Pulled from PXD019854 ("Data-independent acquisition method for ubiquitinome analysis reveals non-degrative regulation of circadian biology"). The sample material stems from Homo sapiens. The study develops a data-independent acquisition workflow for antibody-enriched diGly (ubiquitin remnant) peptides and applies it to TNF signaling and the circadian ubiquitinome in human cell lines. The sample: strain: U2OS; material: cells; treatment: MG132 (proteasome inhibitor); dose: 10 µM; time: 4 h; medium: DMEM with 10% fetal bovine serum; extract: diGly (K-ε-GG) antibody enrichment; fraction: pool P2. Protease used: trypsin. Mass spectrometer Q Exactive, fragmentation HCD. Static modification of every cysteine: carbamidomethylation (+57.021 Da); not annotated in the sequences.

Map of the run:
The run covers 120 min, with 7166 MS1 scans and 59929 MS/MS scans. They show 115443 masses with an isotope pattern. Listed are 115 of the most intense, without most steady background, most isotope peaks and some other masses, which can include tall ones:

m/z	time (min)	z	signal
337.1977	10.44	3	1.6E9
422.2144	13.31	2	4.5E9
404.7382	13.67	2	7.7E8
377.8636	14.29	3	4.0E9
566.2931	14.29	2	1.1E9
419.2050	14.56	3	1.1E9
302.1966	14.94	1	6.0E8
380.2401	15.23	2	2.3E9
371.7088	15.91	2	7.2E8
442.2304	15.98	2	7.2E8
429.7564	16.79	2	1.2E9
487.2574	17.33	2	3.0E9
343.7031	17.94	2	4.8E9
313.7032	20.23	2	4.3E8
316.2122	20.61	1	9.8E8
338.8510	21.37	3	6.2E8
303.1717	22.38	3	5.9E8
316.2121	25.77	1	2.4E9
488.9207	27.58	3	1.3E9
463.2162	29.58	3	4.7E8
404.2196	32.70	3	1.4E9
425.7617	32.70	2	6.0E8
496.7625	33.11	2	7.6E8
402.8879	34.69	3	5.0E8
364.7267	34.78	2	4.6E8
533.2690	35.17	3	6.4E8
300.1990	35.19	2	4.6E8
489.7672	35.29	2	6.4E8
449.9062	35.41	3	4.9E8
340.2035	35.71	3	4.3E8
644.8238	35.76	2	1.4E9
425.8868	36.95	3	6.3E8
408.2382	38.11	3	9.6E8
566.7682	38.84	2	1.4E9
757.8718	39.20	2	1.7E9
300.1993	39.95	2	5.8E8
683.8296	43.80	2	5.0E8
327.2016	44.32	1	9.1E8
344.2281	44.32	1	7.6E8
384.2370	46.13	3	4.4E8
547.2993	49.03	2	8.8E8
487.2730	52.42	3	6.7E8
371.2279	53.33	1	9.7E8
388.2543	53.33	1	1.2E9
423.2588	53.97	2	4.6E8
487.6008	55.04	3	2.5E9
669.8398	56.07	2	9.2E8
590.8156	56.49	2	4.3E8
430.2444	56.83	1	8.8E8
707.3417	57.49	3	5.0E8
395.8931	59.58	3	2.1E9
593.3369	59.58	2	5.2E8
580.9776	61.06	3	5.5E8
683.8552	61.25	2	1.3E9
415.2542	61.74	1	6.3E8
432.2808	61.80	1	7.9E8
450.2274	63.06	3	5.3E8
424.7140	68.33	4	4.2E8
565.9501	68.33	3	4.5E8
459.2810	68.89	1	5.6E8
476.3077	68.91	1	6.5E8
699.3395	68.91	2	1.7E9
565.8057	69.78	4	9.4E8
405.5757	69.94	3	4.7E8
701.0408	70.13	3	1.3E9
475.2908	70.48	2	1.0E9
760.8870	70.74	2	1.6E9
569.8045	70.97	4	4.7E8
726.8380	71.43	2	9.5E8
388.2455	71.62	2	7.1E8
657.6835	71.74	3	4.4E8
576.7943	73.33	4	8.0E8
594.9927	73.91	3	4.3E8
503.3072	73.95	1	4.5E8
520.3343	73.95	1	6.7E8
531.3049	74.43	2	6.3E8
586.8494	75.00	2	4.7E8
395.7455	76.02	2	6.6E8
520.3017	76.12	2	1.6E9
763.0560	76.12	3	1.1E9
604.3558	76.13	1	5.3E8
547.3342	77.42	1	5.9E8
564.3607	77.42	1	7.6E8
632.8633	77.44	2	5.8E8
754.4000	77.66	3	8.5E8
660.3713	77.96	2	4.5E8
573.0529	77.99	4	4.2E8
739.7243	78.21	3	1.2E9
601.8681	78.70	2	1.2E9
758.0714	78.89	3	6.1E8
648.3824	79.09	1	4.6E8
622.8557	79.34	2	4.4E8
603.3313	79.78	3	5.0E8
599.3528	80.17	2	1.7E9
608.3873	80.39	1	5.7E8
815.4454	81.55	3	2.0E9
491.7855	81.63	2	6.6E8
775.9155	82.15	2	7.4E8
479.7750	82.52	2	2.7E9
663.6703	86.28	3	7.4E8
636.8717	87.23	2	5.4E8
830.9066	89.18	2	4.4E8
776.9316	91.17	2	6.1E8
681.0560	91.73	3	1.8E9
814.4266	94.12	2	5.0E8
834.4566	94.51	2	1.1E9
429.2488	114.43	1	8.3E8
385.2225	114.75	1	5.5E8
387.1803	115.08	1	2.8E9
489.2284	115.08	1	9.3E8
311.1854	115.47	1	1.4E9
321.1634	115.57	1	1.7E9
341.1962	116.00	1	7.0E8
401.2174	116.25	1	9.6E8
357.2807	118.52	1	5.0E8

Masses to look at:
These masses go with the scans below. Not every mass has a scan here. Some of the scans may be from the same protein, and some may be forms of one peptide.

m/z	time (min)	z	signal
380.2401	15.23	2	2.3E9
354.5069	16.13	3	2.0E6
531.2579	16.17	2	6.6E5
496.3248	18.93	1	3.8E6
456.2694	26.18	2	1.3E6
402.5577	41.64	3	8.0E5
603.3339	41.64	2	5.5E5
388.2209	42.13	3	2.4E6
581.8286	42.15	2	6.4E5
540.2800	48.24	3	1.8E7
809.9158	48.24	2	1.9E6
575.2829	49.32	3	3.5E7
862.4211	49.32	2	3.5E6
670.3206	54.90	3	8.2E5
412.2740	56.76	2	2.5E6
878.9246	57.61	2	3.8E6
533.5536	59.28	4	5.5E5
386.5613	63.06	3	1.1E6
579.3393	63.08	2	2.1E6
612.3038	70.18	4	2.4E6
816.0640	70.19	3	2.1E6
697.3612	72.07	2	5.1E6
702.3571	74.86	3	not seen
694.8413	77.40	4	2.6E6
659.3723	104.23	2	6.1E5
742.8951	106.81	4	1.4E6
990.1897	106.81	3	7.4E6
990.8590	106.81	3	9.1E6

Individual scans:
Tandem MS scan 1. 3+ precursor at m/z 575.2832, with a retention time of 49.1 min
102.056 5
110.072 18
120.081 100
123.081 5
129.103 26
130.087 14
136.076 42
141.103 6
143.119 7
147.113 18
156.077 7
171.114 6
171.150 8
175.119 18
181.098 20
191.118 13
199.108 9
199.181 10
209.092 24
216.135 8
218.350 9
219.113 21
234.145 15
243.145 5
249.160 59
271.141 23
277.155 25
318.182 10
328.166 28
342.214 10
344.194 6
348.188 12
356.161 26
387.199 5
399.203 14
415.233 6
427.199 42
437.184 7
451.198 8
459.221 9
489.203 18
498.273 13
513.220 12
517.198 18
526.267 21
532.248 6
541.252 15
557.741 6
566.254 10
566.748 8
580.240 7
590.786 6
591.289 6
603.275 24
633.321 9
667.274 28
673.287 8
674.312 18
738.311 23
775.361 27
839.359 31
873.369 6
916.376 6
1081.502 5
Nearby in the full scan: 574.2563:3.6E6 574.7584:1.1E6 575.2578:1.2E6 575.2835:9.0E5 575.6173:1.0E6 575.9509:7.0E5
Marked peaks:
175.12,y1 +R
451.20,y3 +M[+15.9949]E
580.24,y4 +E
667.27,y5 +S
738.31,y6 +A
839.36,y7 +T
1081.50,y8 +K[+114.0429]
541.25,y8²⁺
590.79,y9²⁺ +V
775.36,b13²⁺
387.20,y3-CH4SO
603.28,y5-CH4SO
674.31,y6-CH4SO
532.25,y8-H2O²⁺
209.09,b2-H2O
356.16,b3-H2O
427.20,b4-H2O
526.27,b5-H2O
102.06,a1
199.11,a2
318.18,int. FAV
415.23,int. K[+114.0429]TA
120.08,Imm-F
591.29,y9²⁺ isotope
Potential peptides:
1. EPFAVVK[+114.0429]TASEM[+15.9949]ER | 0.99
Source protein: Activating molecule in BECN1-regulated autophagy protein 1 (AMBRA1, Q9C0C7)

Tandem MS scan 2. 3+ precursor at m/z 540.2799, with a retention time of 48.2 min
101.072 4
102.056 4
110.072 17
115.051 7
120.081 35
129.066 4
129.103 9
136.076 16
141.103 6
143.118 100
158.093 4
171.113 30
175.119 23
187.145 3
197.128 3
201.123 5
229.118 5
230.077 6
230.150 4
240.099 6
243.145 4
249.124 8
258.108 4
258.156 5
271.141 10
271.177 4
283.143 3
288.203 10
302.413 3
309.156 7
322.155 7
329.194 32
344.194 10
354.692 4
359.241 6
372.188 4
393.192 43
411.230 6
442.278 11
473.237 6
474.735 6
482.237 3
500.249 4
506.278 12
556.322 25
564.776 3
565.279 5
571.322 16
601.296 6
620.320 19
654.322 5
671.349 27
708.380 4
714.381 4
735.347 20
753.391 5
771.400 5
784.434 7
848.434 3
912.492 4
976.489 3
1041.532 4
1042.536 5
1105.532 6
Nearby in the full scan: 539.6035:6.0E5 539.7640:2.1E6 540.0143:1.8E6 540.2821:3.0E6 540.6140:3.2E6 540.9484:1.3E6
Marked peaks:
175.12,y1 +R
322.16,y2 +M[+15.9949]
393.19,y3 +A
506.28,y4 +L
620.32,y5 +N
735.35,y6 +D
848.43,y7 +I
976.49,y8 +Q
1105.53,y9 +E
171.11,b2 +GL
771.40,b6
158.09,y1-NH3
258.16,y2-CH4SO
329.19,y3-CH4SO
442.28,y4-CH4SO
556.32,y5-CH4SO
671.35,y6-CH4SO
784.43,y7-CH4SO
912.49,y8-CH4SO
1041.53,y9-CH4SO
753.39,b6-H2O
143.12,a2
201.12,int. ID-CO
229.12,int. ID
230.08,int. DN
240.10,int. EQ-H2O
258.11,int. EQ
344.19,int. TK[+114.0429]
372.19,int. K[+114.0429]E
473.24,int. TK[+114.0429]E
482.24,int. K[+114.0429]EQ-H2O
500.25,int. K[+114.0429]EQ
601.30,int. TK[+114.0429]EQ
101.07,Imm-Q
102.06,Imm-E
1042.54,y9-CH4SO isotope
Potential peptides:
1. GLTK[+114.0429]EQIDNLAM[+15.9949]R | 0.99
Source protein: E3 ubiquitin-protein ligase RLIM (RLIM, Q9NVW2)

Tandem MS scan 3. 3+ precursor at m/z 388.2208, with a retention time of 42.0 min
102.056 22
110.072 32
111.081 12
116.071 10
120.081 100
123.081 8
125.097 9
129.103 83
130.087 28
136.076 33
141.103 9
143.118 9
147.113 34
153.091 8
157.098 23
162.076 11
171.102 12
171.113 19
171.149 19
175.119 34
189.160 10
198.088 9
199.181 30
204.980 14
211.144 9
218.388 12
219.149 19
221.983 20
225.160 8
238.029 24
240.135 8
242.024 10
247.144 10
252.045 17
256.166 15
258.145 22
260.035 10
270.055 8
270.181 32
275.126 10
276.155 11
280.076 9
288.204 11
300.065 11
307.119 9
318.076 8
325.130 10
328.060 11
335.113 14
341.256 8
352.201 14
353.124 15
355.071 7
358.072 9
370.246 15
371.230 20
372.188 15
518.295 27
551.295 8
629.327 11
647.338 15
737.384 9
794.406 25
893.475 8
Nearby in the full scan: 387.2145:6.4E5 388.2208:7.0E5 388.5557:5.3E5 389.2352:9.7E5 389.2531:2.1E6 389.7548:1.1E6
Marked peaks:
147.11,y1 +K
276.16,y2 +E
518.30,y3 +K[+114.0429]
647.34,y4 +E
794.41,y5 +F
893.48,y6 +V
171.11,b2 +LG
270.18,b3 +V
129.10,y1-H2O
130.09,y1-NH3
258.15,y2-H2O
629.33,y4-H2O
143.12,a2
256.17,int. GVV
102.06,Imm-E
120.08,Imm-F
Potential peptides:
1. LGVVFEK[+114.0429]EK | 0.99
Source protein: Phosphatidylinositol 3,4,5-trisphosphate 5-phosphatase 2 (INPPL1, O15357)

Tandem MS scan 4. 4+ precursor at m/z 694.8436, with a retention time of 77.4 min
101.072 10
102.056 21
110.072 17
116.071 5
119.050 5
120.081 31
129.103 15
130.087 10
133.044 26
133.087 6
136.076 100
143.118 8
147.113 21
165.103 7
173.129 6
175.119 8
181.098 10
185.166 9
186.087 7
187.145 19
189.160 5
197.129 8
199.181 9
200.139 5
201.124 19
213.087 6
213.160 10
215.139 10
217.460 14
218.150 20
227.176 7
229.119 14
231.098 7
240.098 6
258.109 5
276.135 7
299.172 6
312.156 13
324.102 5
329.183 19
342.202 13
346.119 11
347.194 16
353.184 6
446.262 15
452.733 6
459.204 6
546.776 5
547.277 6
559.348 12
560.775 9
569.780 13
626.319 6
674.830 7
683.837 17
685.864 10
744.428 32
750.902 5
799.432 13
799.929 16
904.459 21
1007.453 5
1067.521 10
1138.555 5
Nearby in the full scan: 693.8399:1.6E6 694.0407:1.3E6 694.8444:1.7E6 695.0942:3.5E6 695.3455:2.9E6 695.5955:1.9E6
Marked peaks:
147.11,y1 +K
218.15,y2 +A
347.19,y3 +E
446.26,y4 +V
559.35,y5 +L
744.43,y7 +GQ
904.46,y8 +C
452.73,y8²⁺
1067.52,y9 +Y
1138.56,b9
569.78,b9²⁺
626.32,b10²⁺ +I
683.84,b11²⁺ +D
129.10,y1-H2O
130.09,y1-NH3
200.14,y2-H2O
201.12,y2-NH3
329.18,y3-H2O
1007.45,b8-H2O
560.78,b9-H2O²⁺
674.83,b11-H2O²⁺
102.06,a1
185.17,int. VL-CO
186.09,int. GQ
187.15,int. LT-CO
197.13,int. LT-H2O
199.18,int. LI-CO
213.09,int. TE-H2O
213.16,int. VL
215.14,int. LT
227.18,int. LI
229.12,int. EV
231.10,int. TE
299.17,int. GQL
324.10,int. YC
342.20,int. EVL
346.12,int. CGQ
459.20,int. CGQL
101.07,Imm-Q
110.07,Imm-H
133.04,Imm-C(cam)
136.08,Imm-Y
Potential peptides:
1. ENSK[+114.0429]HSEVLIDLTEYCGQLVEAK | 0.99
Source protein: WD and tetratricopeptide repeats protein 1 (WDTC1, Q8N5D0)

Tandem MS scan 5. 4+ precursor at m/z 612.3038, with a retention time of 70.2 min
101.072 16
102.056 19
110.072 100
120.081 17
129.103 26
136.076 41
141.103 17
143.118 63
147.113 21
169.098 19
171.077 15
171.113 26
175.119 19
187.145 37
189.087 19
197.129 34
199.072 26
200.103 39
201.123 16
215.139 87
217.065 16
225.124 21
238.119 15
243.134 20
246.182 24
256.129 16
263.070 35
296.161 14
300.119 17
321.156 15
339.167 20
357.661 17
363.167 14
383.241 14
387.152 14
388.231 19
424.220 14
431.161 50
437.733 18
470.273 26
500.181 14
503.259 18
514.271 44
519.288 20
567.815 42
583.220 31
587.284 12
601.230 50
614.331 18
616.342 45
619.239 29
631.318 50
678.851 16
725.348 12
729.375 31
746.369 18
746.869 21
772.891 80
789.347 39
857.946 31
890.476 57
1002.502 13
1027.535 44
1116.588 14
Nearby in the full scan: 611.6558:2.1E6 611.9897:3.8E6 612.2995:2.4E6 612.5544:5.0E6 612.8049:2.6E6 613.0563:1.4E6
Marked peaks:
147.11,y1 +K
246.18,y2 +V
383.24,y3 +H
470.27,y4 +S
890.48,y8
1027.54,y9 +H
514.27,y9²⁺
614.33,y11²⁺ +SI
678.85,y12²⁺ +E
729.38,y13²⁺ +T
772.89,y14²⁺ +S
857.95,y16²⁺ +GL
263.07,b2 +M[+15.9949]D
431.16,b4 +PA
619.24,b6 +ST
789.35,b8 +LG
129.10,y1-H2O
199.07,b2-CH4SO
500.18,b5-H2O
601.23,b6-H2O
725.35,b8-CH4SO
141.10,int. PA-CO
143.12,int. LG-CO
169.10,int. PA
171.08,int. ST-H2O
171.11,int. LG
187.15,int. TL-CO
189.09,int. ST
197.13,int. TL-H2O
201.12,int. LS
215.14,int. TL
238.12,int. PAS-H2O
256.13,int. PAS
102.06,Imm-E
110.07,Imm-H
136.08,Imm-Y
Potential peptides:
1. M[+15.9949]DPASTLGLSTESIHGYSISHVK | 0.99
Source protein: Neuron navigator 1 (NAV1, Q8NEY1)

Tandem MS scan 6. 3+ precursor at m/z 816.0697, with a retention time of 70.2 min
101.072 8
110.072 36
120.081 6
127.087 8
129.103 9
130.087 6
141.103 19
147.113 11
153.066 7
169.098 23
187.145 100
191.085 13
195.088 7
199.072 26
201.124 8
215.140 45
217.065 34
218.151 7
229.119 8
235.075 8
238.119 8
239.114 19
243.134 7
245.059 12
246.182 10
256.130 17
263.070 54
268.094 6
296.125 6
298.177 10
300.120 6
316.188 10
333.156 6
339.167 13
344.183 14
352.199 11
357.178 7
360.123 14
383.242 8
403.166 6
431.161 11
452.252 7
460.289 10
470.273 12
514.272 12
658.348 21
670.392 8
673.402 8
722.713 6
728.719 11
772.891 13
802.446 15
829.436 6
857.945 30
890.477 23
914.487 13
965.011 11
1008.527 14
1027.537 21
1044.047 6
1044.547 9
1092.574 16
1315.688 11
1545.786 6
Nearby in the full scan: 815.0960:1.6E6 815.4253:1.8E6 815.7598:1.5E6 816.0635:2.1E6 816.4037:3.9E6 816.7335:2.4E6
Same neutral mass as scan 5, in a different charge state and at about the same time. Recurring here: that scan's y2, y3, y4, y8, y9, y9²⁺, y14²⁺ and y16²⁺.
Marked peaks:
147.11,y1 +K
246.18,y2 +V
383.24,y3 +H
470.27,y4 +S
670.39,y6 +SI
890.48,y8 +GY
1027.54,y9 +H
514.27,y9²⁺
772.89,y14²⁺
829.44,y15²⁺ +L
857.95,y16²⁺ +G
914.49,y17²⁺ +L
965.01,y18²⁺ +T
1008.53,y19²⁺ +S
1044.05,y20²⁺ +A
1092.57,y21²⁺ +P
728.72,y21³⁺
263.07,b2 +M[+15.9949]D
360.12,b3 +P
431.16,b4 +A
129.10,y1-H2O
130.09,y1-NH3
199.07,b2-CH4SO
245.06,b2-H2O
296.13,b3-CH4SO
235.08,a2
403.17,a4
238.12,int. PAS-H2O
256.13,int. PAS
357.18,int. PAST
110.07,Imm-H
1044.55,y20²⁺ isotope
Potential peptides:
1. M[+15.9949]DPASTLGLSTESIHGYSISHVK | 0.99
Source protein: Neuron navigator 1 (NAV1, Q8NEY1)

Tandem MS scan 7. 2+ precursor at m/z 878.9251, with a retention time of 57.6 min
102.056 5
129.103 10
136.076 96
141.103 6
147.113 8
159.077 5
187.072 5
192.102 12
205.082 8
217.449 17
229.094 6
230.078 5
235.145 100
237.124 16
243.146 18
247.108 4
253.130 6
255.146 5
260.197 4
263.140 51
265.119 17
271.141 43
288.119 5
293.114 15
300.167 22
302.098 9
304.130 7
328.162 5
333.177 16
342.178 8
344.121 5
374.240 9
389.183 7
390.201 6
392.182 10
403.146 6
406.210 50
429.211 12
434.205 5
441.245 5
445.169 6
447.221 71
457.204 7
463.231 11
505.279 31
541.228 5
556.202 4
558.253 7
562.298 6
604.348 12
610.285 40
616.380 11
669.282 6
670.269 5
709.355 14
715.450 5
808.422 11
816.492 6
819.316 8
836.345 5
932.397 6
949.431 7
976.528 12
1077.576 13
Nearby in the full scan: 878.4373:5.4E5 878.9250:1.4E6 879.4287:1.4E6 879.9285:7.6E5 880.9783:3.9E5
Marked peaks:
205.08,y2 +GE
447.22,y3 +K[+114.0429]
610.29,y4 +Y
709.36,y5 +V
808.42,y6 +V
263.14,b2 +VY
392.18,b3 +E
836.35,b7
949.43,b8 +I
187.07,y2-H2O
429.21,y3-H2O
819.32,b7-NH3
932.40,b8-NH3
235.15,a2
229.09,int. NN
230.08,int. DN
265.12,int. YE-CO
293.11,int. YE
300.17,int. K[+114.0429]G
342.18,int. NNI
344.12,int. DNN
406.21,int. YK[+114.0429]
441.25,int. NNIV
445.17,int. TDNN
457.20,int. DNNI
463.23,int. YK[+114.0429]G
505.28,int. VYK[+114.0429]
562.30,int. VYK[+114.0429]G
604.35,int. VVYK[+114.0429]
102.06,Imm-E
136.08,Imm-Y
Potential peptides:
1. VYETDNNIVVYK[+114.0429]GE | 0.99
Source protein: 6-pyruvoyl tetrahydrobiopterin synthase (PTS, Q03393)

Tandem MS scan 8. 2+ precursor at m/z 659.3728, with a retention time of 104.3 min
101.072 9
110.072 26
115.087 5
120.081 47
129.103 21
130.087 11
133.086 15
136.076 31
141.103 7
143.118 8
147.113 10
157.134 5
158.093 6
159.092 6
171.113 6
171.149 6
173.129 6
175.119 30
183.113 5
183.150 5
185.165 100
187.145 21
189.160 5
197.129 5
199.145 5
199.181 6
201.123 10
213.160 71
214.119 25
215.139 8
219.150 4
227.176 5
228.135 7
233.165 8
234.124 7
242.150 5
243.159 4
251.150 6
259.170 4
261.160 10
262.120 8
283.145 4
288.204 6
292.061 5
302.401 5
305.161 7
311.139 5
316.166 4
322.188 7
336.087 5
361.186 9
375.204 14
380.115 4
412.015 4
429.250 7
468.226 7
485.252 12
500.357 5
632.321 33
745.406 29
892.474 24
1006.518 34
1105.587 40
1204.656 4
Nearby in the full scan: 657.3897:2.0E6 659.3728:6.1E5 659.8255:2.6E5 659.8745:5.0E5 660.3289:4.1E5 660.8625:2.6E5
Marked peaks:
175.12,y1 +R
322.19,y2 +F
485.25,y3 +Y
632.32,y4 +F
745.41,y5 +L
892.47,y6 +F
1006.52,y7 +N
1105.59,y8 +V
1204.66,y9 +V
213.16,b2 +LV
158.09,y1-NH3
305.16,y2-NH3
468.23,y3-NH3
185.17,a2
171.15,int. VV-CO
199.15,int. VV
214.12,int. VN
233.17,int. FL-CO
234.12,int. NF-CO
261.16,int. FL
262.12,int. NF
283.15,int. FY-CO
311.14,int. FY
361.19,int. VNF
375.20,int. NFL
120.08,Imm-F
136.08,Imm-Y
Potential peptides:
1. LVVNFLFYFR | 0.99
Source protein: Pleckstrin homology domain-containing family J member 1 (PLEKHJ1, Q9NW61)

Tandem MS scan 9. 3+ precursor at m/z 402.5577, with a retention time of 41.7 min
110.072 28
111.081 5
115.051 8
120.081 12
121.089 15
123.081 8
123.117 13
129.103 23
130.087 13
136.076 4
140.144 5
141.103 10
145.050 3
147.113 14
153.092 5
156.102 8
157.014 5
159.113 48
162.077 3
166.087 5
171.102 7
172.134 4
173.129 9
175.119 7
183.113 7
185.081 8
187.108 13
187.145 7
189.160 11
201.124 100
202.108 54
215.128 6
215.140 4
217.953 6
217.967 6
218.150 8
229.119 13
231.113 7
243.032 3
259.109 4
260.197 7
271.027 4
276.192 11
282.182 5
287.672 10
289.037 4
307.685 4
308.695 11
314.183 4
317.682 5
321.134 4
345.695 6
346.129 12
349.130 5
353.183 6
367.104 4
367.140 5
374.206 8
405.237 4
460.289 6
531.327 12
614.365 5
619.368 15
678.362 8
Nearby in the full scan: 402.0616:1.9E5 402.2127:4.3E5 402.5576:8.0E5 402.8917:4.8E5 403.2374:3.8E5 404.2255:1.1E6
Marked peaks:
147.11,y1 +K
218.15,y2 +A
460.29,y3 +K[+114.0429]
531.33,y4 +A
678.36,y5 +M[+15.9949]
229.12,b2 +DI
129.10,y1-H2O
130.09,y1-NH3
614.37,y5-CH4SO
201.12,a2
Potential peptides:
1. DILSVM[+15.9949]AK[+114.0429]AK | 0.99
Source protein: Phosphorylase b kinase regulatory subunit alpha, liver isoform (PHKA2, P46019)

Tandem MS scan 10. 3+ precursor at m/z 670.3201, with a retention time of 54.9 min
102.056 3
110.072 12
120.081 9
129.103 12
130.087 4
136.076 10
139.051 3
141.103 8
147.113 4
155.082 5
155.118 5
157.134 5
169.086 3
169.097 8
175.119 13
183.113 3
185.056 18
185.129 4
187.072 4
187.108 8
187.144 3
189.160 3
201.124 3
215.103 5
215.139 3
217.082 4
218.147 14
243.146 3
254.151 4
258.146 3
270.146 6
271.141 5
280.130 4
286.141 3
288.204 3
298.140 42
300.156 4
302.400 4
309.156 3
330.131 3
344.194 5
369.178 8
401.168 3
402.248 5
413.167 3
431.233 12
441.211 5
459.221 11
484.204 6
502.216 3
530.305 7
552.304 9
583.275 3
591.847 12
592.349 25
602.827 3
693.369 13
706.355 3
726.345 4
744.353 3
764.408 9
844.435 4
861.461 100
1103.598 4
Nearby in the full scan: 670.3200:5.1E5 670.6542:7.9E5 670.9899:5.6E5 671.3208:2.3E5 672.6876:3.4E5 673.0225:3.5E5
Marked peaks: no assignments
Potential peptides: no peptide assigned

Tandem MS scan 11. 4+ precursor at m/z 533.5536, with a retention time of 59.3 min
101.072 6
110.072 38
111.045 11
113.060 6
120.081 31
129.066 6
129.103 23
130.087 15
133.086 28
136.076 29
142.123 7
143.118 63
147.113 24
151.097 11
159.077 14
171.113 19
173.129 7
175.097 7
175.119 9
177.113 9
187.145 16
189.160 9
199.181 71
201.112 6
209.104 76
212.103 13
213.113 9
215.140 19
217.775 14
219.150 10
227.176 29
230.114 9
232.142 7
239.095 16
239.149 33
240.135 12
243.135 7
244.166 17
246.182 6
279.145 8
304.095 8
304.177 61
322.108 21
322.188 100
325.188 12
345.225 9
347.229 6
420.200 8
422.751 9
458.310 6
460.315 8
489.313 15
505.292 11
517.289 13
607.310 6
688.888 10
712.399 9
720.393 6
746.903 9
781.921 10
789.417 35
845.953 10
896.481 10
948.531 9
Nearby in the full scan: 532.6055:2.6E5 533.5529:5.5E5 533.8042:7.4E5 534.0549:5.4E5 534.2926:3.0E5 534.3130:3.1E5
Marked peaks:
147.11,y1 +K
246.18,y2 +V
347.23,y3 +T
460.32,y4 +L
712.40,y6 +HD
948.53,y8 +HV
688.89,y11²⁺ +SK[+114.0429]V
781.92,y13²⁺ +AD
845.95,y15²⁺ +GA
896.48,y16²⁺ +T
227.18,b2 +IL
129.10,y1-H2O
130.09,y1-NH3
199.18,a2
212.10,int. TGA-H2O
230.11,int. TGA
110.07,Imm-H
Potential peptides:
1. ILITGAADSK[+114.0429]VHVHDLTVK | 0.99
Source protein: WD and tetratricopeptide repeats protein 1 (WDTC1, Q8N5D0)

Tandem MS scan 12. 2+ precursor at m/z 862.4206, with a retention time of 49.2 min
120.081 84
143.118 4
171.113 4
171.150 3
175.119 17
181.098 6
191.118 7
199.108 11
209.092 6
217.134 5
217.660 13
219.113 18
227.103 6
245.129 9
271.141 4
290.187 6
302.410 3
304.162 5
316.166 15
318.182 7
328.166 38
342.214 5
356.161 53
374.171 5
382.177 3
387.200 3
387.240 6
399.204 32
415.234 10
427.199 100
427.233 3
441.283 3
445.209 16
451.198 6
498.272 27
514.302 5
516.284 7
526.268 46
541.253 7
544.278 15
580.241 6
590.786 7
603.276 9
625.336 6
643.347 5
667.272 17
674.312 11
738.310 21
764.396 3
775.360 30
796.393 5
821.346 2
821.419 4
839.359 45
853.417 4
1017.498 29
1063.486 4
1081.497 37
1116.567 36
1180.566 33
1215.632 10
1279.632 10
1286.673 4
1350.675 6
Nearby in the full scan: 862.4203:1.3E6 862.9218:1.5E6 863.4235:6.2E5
The same neutral mass as scan 1, at another charge and at about the same time. The peaks in common include that scan's y3, y4, y5, y6, y7, y8, y8²⁺ and y9²⁺.
Marked peaks:
175.12,y1 +R
304.16,y2 +E
451.20,y3 +M[+15.9949]
580.24,y4 +E
667.27,y5 +S
738.31,y6 +A
839.36,y7 +T
1081.50,y8 +K[+114.0429]
541.25,y8²⁺
1180.57,y9 +V
590.79,y9²⁺
1279.63,y10 +V
1350.68,y11 +A
227.10,b2 +EP
374.17,b3 +F
445.21,b4 +A
544.28,b5 +V
643.35,b6 +V
775.36,b13²⁺
387.20,y3-CH4SO
603.28,y5-CH4SO
674.31,y6-CH4SO
821.35,y7-H2O
1017.50,y8-CH4SO
1063.49,y8-H2O
1116.57,y9-CH4SO
1215.63,y10-CH4SO
1286.67,y11-CH4SO
209.09,b2-H2O
356.16,b3-H2O
427.20,b4-H2O
526.27,b5-H2O
625.34,b6-H2O
199.11,a2
516.28,a5
853.42,prec-H2O²⁺
143.12,int. AV-CO
171.11,int. AV
191.12,int. FA-CO
217.13,int. PF-CO
219.11,int. FA
245.13,int. PF
316.17,int. PFA
318.18,int. FAV
342.21,int. VK[+114.0429]
415.23,int. K[+114.0429]TA
441.28,int. VVK[+114.0429]
514.30,int. VK[+114.0429]TA
120.08,Imm-F
Potential peptides:
1. EPFAVVK[+114.0429]TASEM[+15.9949]ER | 0.99
Source protein: Activating molecule in BECN1-regulated autophagy protein 1 (AMBRA1, Q9C0C7)

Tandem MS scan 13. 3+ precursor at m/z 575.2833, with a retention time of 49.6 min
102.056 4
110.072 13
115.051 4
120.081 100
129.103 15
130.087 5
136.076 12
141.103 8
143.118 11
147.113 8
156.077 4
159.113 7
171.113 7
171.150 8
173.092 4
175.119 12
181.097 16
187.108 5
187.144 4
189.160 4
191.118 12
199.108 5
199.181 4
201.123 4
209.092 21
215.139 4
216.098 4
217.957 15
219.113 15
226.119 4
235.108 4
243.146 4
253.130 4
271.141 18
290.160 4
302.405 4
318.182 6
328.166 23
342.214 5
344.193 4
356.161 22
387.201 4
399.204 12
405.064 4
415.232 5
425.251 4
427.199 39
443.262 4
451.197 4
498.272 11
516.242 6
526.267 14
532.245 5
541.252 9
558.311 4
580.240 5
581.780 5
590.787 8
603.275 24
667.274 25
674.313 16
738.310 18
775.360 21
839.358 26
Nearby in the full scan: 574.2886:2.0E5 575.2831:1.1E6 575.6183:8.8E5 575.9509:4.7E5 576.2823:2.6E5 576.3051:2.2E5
Same precursor as scan 1. Recurring here: scan 1's y1, y3, y4, y5, y6, y7, y8²⁺ and y9²⁺.
Marked peaks:
175.12,y1 +R
451.20,y3 +M[+15.9949]E
580.24,y4 +E
667.27,y5 +S
738.31,y6 +A
839.36,y7 +T
541.25,y8²⁺ +K[+114.0429]
590.79,y9²⁺ +V
775.36,b13²⁺
387.20,y3-CH4SO
516.24,y4-CH4SO
603.28,y5-CH4SO
674.31,y6-CH4SO
532.25,y8-H2O²⁺
581.78,y9-H2O²⁺
209.09,b2-H2O
356.16,b3-H2O
427.20,b4-H2O
526.27,b5-H2O
102.06,a1
199.11,a2
143.12,int. AV-CO
171.11,int. AV
173.09,int. TA
191.12,int. FA-CO
219.11,int. FA
318.18,int. FAV
342.21,int. VK[+114.0429]
344.19,int. K[+114.0429]T
415.23,int. K[+114.0429]TA
425.25,int. VK[+114.0429]T-H2O
443.26,int. VK[+114.0429]T
120.08,Imm-F
Potential peptides:
1. EPFAVVK[+114.0429]TASEM[+15.9949]ER | 0.99
Source protein: Activating molecule in BECN1-regulated autophagy protein 1 (AMBRA1, Q9C0C7)

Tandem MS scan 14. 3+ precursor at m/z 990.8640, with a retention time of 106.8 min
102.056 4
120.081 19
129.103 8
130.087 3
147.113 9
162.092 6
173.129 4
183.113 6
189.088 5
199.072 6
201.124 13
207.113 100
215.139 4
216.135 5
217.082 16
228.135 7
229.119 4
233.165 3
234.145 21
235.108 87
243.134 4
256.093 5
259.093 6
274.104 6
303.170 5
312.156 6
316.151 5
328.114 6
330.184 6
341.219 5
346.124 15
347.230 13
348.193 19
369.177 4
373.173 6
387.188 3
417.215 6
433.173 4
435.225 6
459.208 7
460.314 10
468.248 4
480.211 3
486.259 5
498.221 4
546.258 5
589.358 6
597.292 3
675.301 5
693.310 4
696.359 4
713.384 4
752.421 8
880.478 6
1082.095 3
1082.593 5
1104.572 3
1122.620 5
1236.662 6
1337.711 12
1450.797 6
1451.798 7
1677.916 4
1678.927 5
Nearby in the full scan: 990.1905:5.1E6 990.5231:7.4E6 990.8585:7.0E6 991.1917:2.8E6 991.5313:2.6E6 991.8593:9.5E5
Marked peaks:
147.11,y1 +K
234.15,y2 +S
347.23,y3 +L
460.31,y4 +L
589.36,y5 +E
752.42,y6 +Y
880.48,y7 +Q
1122.62,y8 +K[+114.0429]
1236.66,y9 +N
1337.71,y10 +T
1450.80,y11 +L
1677.92,y13 +NL
1082.10,y18²⁺
235.11,b2 +SF
348.19,b3 +L
435.23,b4 +S
693.31,b6 +EE
129.10,y1-H2O
130.09,y1-NH3
216.14,y2-H2O
330.18,b3-H2O
417.22,b4-H2O
546.26,b5-H2O
675.30,b6-H2O
207.11,a2
173.13,int. LS-CO
183.11,int. LS-H2O
189.09,int. SE-CO
199.07,int. SE-H2O
201.12,int. LS
215.14,int. LT
217.08,int. SE
228.14,int. LN
229.12,int. EV
243.13,int. EL
256.09,int. GSE-H2O
259.09,int. EE
274.10,int. GSE
316.15,int. SEV
328.11,int. SEE-H2O
341.22,int. LNL
346.12,int. SEE
373.17,int. GSEV
387.19,int. ELGS
459.21,int. LSEE
102.06,Imm-E
120.08,Imm-F
1082.59,y18²⁺ isotope
1451.80,y11 isotope
1678.93,y13 isotope
Potential peptides:
1. SFLSEELGSEVLNLLTNK[+114.0429]QYELLSK via the M+2 peak | 0.98
Source protein: Schlafen family member 5 (SLFN5, Q08AF3)

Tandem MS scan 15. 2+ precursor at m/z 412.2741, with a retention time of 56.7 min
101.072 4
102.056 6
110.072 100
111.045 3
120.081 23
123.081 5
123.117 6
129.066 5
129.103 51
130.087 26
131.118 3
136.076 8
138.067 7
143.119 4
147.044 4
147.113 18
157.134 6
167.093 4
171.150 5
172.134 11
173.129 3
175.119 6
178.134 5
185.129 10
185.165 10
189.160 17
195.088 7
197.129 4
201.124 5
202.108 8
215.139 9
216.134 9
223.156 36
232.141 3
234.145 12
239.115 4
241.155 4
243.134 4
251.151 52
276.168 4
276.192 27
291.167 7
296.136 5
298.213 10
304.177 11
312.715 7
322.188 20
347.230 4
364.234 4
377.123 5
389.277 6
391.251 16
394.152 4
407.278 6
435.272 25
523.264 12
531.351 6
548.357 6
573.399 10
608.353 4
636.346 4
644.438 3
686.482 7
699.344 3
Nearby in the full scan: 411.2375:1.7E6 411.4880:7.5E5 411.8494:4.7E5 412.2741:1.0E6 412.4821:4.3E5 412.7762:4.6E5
Marked peaks:
147.11,y1 +K
347.23,y3 +TV
573.40,y5 +IL
686.48,y6 +L
251.15,b2 +HL
364.23,b3 +I
129.10,y1-H2O
130.09,y1-NH3
223.16,a2
110.07,Imm-H
Potential peptides:
1. HLILTVK | 0.45
2. HLLLTVK | 0.45
Source protein: Phosphatidylinositol 3,4,5-trisphosphate 5-phosphatase 2 (INPPL1, O15357) (or a close relative)

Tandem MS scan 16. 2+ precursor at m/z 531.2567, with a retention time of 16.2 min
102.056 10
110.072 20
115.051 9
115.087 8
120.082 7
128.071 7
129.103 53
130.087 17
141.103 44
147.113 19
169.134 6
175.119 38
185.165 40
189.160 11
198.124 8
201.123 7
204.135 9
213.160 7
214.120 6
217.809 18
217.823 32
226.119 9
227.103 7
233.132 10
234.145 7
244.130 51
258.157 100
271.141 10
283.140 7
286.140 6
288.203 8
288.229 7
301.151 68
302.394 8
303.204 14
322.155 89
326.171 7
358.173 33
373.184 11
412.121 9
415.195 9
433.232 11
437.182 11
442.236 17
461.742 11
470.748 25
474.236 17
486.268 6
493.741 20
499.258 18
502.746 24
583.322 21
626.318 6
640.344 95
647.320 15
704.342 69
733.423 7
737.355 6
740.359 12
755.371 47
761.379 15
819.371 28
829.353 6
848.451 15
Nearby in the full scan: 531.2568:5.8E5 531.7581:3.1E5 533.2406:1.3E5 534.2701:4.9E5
Marked peaks:
175.12,y1 +R
322.16,y2 +M[+15.9949]
437.18,y3 +D
647.32,y5 +PL
704.34,y6 +G
819.37,y7 +D
358.17,b2 +K[+114.0429]D
415.20,b3 +G
740.36,b6 +PLD
258.16,y2-CH4SO
373.18,y3-CH4SO
486.27,y4-CH4SO
583.32,y5-CH4SO
640.34,y6-CH4SO
755.37,y7-CH4SO
499.26,prec-CH4SO²⁺
326.17,int. PLD
Potential peptides:
1. K[+114.0429]DGPLDM[+15.9949]R | 0.99
Source protein: 12S rRNA N(4)-cytidine methyltransferase METTL15 (METTL15, A6NJ78)

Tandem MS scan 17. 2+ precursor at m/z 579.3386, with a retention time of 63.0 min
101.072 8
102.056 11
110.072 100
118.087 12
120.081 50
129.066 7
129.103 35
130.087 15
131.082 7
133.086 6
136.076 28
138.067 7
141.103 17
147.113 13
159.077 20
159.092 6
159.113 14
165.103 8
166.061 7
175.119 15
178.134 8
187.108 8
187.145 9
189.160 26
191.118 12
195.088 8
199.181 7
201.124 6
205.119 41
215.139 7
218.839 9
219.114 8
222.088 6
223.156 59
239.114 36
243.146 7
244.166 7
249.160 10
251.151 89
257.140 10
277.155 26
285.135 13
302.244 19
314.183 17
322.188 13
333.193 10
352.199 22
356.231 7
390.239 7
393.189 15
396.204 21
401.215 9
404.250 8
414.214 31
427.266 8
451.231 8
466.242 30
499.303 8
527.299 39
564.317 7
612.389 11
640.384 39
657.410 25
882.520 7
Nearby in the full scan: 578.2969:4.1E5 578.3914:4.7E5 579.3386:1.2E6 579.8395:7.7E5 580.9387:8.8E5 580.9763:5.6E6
Marked peaks:
118.09,y1 +V
205.12,y2 +S
251.15,b2 +HL
414.21,b3 +Y
527.30,b4 +I
640.38,b5 +L
882.52,b6 +K[+114.0429]
187.11,y2-H2O
396.20,b3-H2O
223.16,a2
499.30,a4
612.39,a5
131.08,int. AS-CO
159.08,int. AS
249.16,int. LY-CO
277.16,int. LY
314.18,int. K[+114.0429]A
356.23,int. LK[+114.0429]
390.24,int. LYI
401.22,int. K[+114.0429]AS
427.27,int. LK[+114.0429]A
110.07,Imm-H
136.08,Imm-Y
Potential peptides:
1. HLYILK[+114.0429]ASV | 0.99
Source protein: Schlafen family member 5 (SLFN5, Q08AF3)

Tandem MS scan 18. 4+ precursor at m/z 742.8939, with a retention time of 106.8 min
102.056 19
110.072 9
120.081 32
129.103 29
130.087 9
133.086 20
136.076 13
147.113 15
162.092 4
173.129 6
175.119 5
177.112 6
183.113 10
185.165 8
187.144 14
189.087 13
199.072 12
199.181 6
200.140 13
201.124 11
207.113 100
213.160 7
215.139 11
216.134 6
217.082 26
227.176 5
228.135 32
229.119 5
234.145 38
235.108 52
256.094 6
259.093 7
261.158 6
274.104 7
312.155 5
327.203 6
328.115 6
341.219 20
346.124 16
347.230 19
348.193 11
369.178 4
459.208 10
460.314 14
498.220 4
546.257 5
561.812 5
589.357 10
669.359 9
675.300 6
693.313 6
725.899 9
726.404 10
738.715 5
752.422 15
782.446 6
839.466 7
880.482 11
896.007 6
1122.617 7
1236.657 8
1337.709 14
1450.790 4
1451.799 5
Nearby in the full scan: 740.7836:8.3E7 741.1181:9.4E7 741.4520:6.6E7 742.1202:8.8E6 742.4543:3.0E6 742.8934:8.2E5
Marked peaks:
147.11,y1 +K
234.15,y2 +S
347.23,y3 +L
460.31,y4 +L
589.36,y5 +E
752.42,y6 +Y
880.48,y7 +Q
1122.62,y8 +K[+114.0429]
561.81,y8²⁺
1236.66,y9 +N
1337.71,y10 +T
669.36,y10²⁺
1450.79,y11 +L
725.90,y11²⁺
782.45,y12²⁺ +L
839.47,y13²⁺ +N
896.01,y14²⁺ +L
235.11,b2 +SF
348.19,b3 +L
693.31,b6 +SEE
129.10,y1-H2O
130.09,y1-NH3
216.13,y2-H2O
546.26,b5-H2O
675.30,b6-H2O
207.11,a2
173.13,int. LS-CO
183.11,int. LS-H2O
185.17,int. VL-CO
187.14,int. LT-CO
189.09,int. SE-CO
199.07,int. SE-H2O
199.18,int. LL-CO
200.14,int. LN-CO
201.12,int. LS
213.16,int. VL
215.14,int. LT
217.08,int. SE
227.18,int. LL
228.14,int. LN
229.12,int. EV
256.09,int. GSE-H2O
259.09,int. EE
274.10,int. GSE
327.20,int. VLN
328.12,int. SEE-H2O
341.22,int. LNL
346.12,int. SEE
459.21,int. LSEE
102.06,Imm-E
120.08,Imm-F
136.08,Imm-Y
726.40,y11²⁺ isotope
1451.80,y11 isotope
Potential peptides:
1. SFLSEELGSEVLNLLTNK[+114.0429]QYELLSK | 0.99
Source protein: Schlafen family member 5 (SLFN5, Q08AF3)

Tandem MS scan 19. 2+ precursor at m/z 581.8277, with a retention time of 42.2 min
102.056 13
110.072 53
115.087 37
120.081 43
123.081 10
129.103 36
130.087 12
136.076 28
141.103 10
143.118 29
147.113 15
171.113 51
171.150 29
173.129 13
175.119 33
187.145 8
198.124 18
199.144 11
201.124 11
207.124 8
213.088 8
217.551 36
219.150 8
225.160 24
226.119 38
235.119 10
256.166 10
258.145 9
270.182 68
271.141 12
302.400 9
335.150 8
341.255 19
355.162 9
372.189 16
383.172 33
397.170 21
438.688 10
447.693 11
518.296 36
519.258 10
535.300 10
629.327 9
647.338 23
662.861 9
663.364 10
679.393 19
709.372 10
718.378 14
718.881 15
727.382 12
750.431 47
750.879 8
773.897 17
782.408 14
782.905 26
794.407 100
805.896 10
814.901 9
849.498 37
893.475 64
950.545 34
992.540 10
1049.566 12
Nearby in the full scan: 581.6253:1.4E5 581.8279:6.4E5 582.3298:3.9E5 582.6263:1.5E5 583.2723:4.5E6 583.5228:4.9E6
Same neutral mass as scan 3, in a different charge state and at about the same time. The peaks in common include that scan's b2, b3, y1, y3, y4, y5 and y6.
Marked peaks:
147.11,y1 +K
518.30,y3 +K[+114.0429]E
647.34,y4 +E
794.41,y5 +F
893.48,y6 +V
992.54,y7 +V
1049.57,y8 +G
171.11,b2 +LG
270.18,b3 +V
129.10,y1-H2O
130.09,y1-NH3
258.15,y2-H2O
629.33,y4-H2O
143.12,a2
256.17,int. GVV
519.26,int. FEK[+114.0429]
102.06,Imm-E
120.08,Imm-F
Potential peptides:
1. LGVVFEK[+114.0429]EK | 0.99
Source protein: Phosphatidylinositol 3,4,5-trisphosphate 5-phosphatase 2 (INPPL1, O15357)

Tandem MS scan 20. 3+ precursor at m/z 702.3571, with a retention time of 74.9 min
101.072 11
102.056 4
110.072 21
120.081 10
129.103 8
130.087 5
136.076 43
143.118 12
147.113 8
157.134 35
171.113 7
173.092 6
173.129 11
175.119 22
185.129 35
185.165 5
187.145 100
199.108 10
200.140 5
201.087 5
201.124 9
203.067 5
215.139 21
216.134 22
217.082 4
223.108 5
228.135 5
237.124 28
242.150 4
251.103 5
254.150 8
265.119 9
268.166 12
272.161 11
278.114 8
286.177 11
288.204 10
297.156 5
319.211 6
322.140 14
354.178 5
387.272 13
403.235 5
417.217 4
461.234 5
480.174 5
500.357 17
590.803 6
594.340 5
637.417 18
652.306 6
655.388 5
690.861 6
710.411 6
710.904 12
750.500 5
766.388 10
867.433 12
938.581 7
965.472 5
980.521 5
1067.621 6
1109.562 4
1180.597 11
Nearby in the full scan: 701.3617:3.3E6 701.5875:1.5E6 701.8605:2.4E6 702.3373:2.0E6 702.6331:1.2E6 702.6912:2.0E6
Marked peaks: no assignments
Potential peptides: no confident match

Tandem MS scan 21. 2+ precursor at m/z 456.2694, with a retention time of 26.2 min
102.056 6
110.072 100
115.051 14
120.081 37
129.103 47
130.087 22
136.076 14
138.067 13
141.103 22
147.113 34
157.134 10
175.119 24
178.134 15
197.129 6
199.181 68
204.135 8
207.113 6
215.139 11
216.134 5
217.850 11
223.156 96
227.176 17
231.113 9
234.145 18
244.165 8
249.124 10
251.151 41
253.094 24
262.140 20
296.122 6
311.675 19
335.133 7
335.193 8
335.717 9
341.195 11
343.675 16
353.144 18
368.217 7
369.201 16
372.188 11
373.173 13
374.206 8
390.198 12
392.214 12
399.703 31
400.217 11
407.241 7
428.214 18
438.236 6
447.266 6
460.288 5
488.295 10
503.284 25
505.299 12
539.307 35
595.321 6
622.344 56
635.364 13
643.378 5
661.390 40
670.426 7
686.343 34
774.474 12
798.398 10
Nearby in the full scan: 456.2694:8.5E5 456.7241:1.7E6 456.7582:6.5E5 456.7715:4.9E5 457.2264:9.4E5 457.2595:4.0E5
Marked peaks:
147.11,y1 +K
234.15,y2 +S
335.19,y3 +T
392.21,y4 +G
505.30,y5 +L
661.39,y7 +GV
774.47,y8 +I
251.15,b2 +HI
407.24,b4 +GV
129.10,y1-H2O
130.09,y1-NH3
216.13,y2-H2O
374.21,y4-H2O
643.38,y7-H2O
223.16,a2
447.27,prec-H2O²⁺
110.07,Imm-H
Potential peptides:
1. HIGVLGTSK | 0.99
Source protein: Phosphorylase b kinase regulatory subunit alpha, liver isoform (PHKA2, P46019)

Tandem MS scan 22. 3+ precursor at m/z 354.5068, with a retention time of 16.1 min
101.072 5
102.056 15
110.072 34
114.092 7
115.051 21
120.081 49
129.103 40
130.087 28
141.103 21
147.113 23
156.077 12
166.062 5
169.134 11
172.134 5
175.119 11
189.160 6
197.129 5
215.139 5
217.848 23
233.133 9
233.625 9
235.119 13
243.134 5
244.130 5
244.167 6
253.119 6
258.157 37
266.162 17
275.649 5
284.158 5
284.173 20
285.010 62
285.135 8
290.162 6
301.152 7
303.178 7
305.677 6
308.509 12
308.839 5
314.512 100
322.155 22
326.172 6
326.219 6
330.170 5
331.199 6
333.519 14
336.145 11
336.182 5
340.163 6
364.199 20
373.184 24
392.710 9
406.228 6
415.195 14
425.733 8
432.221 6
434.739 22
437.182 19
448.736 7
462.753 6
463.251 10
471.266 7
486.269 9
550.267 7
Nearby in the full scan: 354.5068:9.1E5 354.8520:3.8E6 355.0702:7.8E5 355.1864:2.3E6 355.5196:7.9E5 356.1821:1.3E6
Same neutral mass as scan 16, in a different charge state and at about the same time. Shared peaks include that scan's b3, y1, y2 and y3.
Marked peaks:
175.12,y1 +R
322.16,y2 +M[+15.9949]
437.18,y3 +D
550.27,y4 +L
415.20,b3 +K[+114.0429]DG
258.16,y2-CH4SO
373.18,y3-CH4SO
486.27,y4-CH4SO
340.16,b2-H2O
Potential peptides:
1. K[+114.0429]DGPLDM[+15.9949]R | 0.90
Source protein: 12S rRNA N(4)-cytidine methyltransferase METTL15 (METTL15, A6NJ78)

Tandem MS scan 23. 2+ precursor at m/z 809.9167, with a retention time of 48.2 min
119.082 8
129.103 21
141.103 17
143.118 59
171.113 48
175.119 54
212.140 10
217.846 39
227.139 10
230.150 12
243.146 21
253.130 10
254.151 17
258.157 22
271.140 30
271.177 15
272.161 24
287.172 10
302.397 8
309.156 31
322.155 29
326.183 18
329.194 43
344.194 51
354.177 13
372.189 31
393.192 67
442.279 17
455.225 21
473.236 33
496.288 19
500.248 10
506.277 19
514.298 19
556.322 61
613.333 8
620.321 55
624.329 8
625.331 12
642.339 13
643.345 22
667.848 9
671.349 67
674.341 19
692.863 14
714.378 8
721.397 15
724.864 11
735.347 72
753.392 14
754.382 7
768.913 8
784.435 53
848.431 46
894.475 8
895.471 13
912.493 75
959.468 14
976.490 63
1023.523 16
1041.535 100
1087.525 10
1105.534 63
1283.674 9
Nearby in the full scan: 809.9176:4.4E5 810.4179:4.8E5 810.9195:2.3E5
The same neutral mass as scan 2, at another charge and at about the same time. Recurring here: that scan's y2, y3, y4, y5, y6, y7, y8 and y9.
Marked peaks:
175.12,y1 +R
322.16,y2 +M[+15.9949]
393.19,y3 +A
506.28,y4 +L
620.32,y5 +N
735.35,y6 +D
848.43,y7 +I
976.49,y8 +Q
1105.53,y9 +E
674.34,y10²⁺ +K[+114.0429]
724.86,y11²⁺ +T
171.11,b2 +GL
272.16,b3 +T
514.30,b4 +K[+114.0429]
643.35,b5 +E
258.16,y2-CH4SO
329.19,y3-CH4SO
442.28,y4-CH4SO
556.32,y5-CH4SO
671.35,y6-CH4SO
784.44,y7-CH4SO
912.49,y8-CH4SO
959.47,y8-NH3
1041.54,y9-CH4SO
1087.53,y9-H2O
1283.67,y10-CH4SO
642.34,y10-CH4SO²⁺
692.86,y11-CH4SO²⁺
254.15,b3-H2O
496.29,b4-H2O
625.33,b5-H2O
753.39,b6-H2O
754.38,b6-NH3
143.12,a2
326.18,int. TK[+114.0429]-H2O
344.19,int. TK[+114.0429]
354.18,int. K[+114.0429]E-H2O
372.19,int. K[+114.0429]E
455.23,int. TK[+114.0429]E-H2O
473.24,int. TK[+114.0429]E
500.25,int. K[+114.0429]EQ
613.33,int. K[+114.0429]EQI
Potential peptides:
1. GLTK[+114.0429]EQIDNLAM[+15.9949]R | 0.99
Source protein: E3 ubiquitin-protein ligase RLIM (RLIM, Q9NVW2)

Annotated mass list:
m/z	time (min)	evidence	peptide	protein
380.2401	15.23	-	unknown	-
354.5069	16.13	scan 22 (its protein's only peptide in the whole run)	K[+114.0429]DGPLDM[+15.9949]R	METTL15 (rests on one peptide)
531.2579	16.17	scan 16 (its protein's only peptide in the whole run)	K[+114.0429]DGPLDM[+15.9949]R	METTL15 (rests on one peptide)
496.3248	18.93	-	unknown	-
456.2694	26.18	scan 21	HIGVLGTSK	PHKA2
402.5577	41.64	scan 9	DILSVM[+15.9949]AK[+114.0429]AK	PHKA2
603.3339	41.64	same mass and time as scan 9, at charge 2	DILSVM[+15.9949]AK[+114.0429]AK	PHKA2
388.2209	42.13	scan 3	LGVVFEK[+114.0429]EK	INPPL1
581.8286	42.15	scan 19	LGVVFEK[+114.0429]EK	INPPL1
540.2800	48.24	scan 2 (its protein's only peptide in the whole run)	GLTK[+114.0429]EQIDNLAM[+15.9949]R	RLIM (rests on one peptide)
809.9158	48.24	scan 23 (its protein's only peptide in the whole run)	GLTK[+114.0429]EQIDNLAM[+15.9949]R	RLIM (rests on one peptide)
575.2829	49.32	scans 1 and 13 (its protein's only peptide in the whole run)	EPFAVVK[+114.0429]TASEM[+15.9949]ER	AMBRA1 (rests on one peptide)
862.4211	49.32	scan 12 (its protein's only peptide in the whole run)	EPFAVVK[+114.0429]TASEM[+15.9949]ER	AMBRA1 (rests on one peptide)
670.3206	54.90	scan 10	unknown	-
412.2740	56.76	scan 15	HLILTVK (I or L uncertain)	INPPL1 (or a close relative)
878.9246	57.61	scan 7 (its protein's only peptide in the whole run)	VYETDNNIVVYK[+114.0429]GE	PTS (rests on one peptide)
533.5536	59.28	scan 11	ILITGAADSK[+114.0429]VHVHDLTVK	WDTC1
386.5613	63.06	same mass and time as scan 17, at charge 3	HLYILK[+114.0429]ASV	SLFN5
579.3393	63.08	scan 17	HLYILK[+114.0429]ASV	SLFN5
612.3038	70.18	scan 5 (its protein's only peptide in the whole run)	M[+15.9949]DPASTLGLSTESIHGYSISHVK	NAV1 (rests on one peptide)
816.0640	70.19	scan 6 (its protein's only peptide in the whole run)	M[+15.9949]DPASTLGLSTESIHGYSISHVK	NAV1 (rests on one peptide)
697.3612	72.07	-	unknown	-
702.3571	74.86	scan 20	unknown	-
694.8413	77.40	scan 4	ENSK[+114.0429]HSEVLIDLTEYCGQLVEAK	WDTC1
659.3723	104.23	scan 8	LVVNFLFYFR	PLEKHJ1
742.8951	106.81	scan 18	SFLSEELGSEVLNLLTNK[+114.0429]QYELLSK	SLFN5
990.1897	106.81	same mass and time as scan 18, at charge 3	SFLSEELGSEVLNLLTNK[+114.0429]QYELLSK	SLFN5
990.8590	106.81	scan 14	SFLSEELGSEVLNLLTNK[+114.0429]QYELLSK via the M+2 peak	SLFN5

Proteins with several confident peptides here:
- Scans 3, 15 and 19: 2 peptides of Phosphatidylinositol 3,4,5-trisphosphate 5-phosphatase 2 (INPPL1, O15357). These scans cover residues 377-385 and 820-826 of its 1258 residues. 1 of the peptides could also come from a close relative.
- Scans 4 and 11: 2 peptides of WD and tetratricopeptide repeats protein 1 (WDTC1, Q8N5D0). These scans cover residues 106-124 and 166-188 of its 677 residues.
- Scans 9 and 21: 2 peptides of Phosphorylase b kinase regulatory subunit alpha, liver isoform (PHKA2, P46019). These scans cover residues 501-509 and 698-707 of its 1235 residues.
- Scans 14, 17 and 18: 2 peptides of Schlafen family member 5 (SLFN5, Q08AF3). These scans cover residues 542-566 and 883-891 of its 891 residues.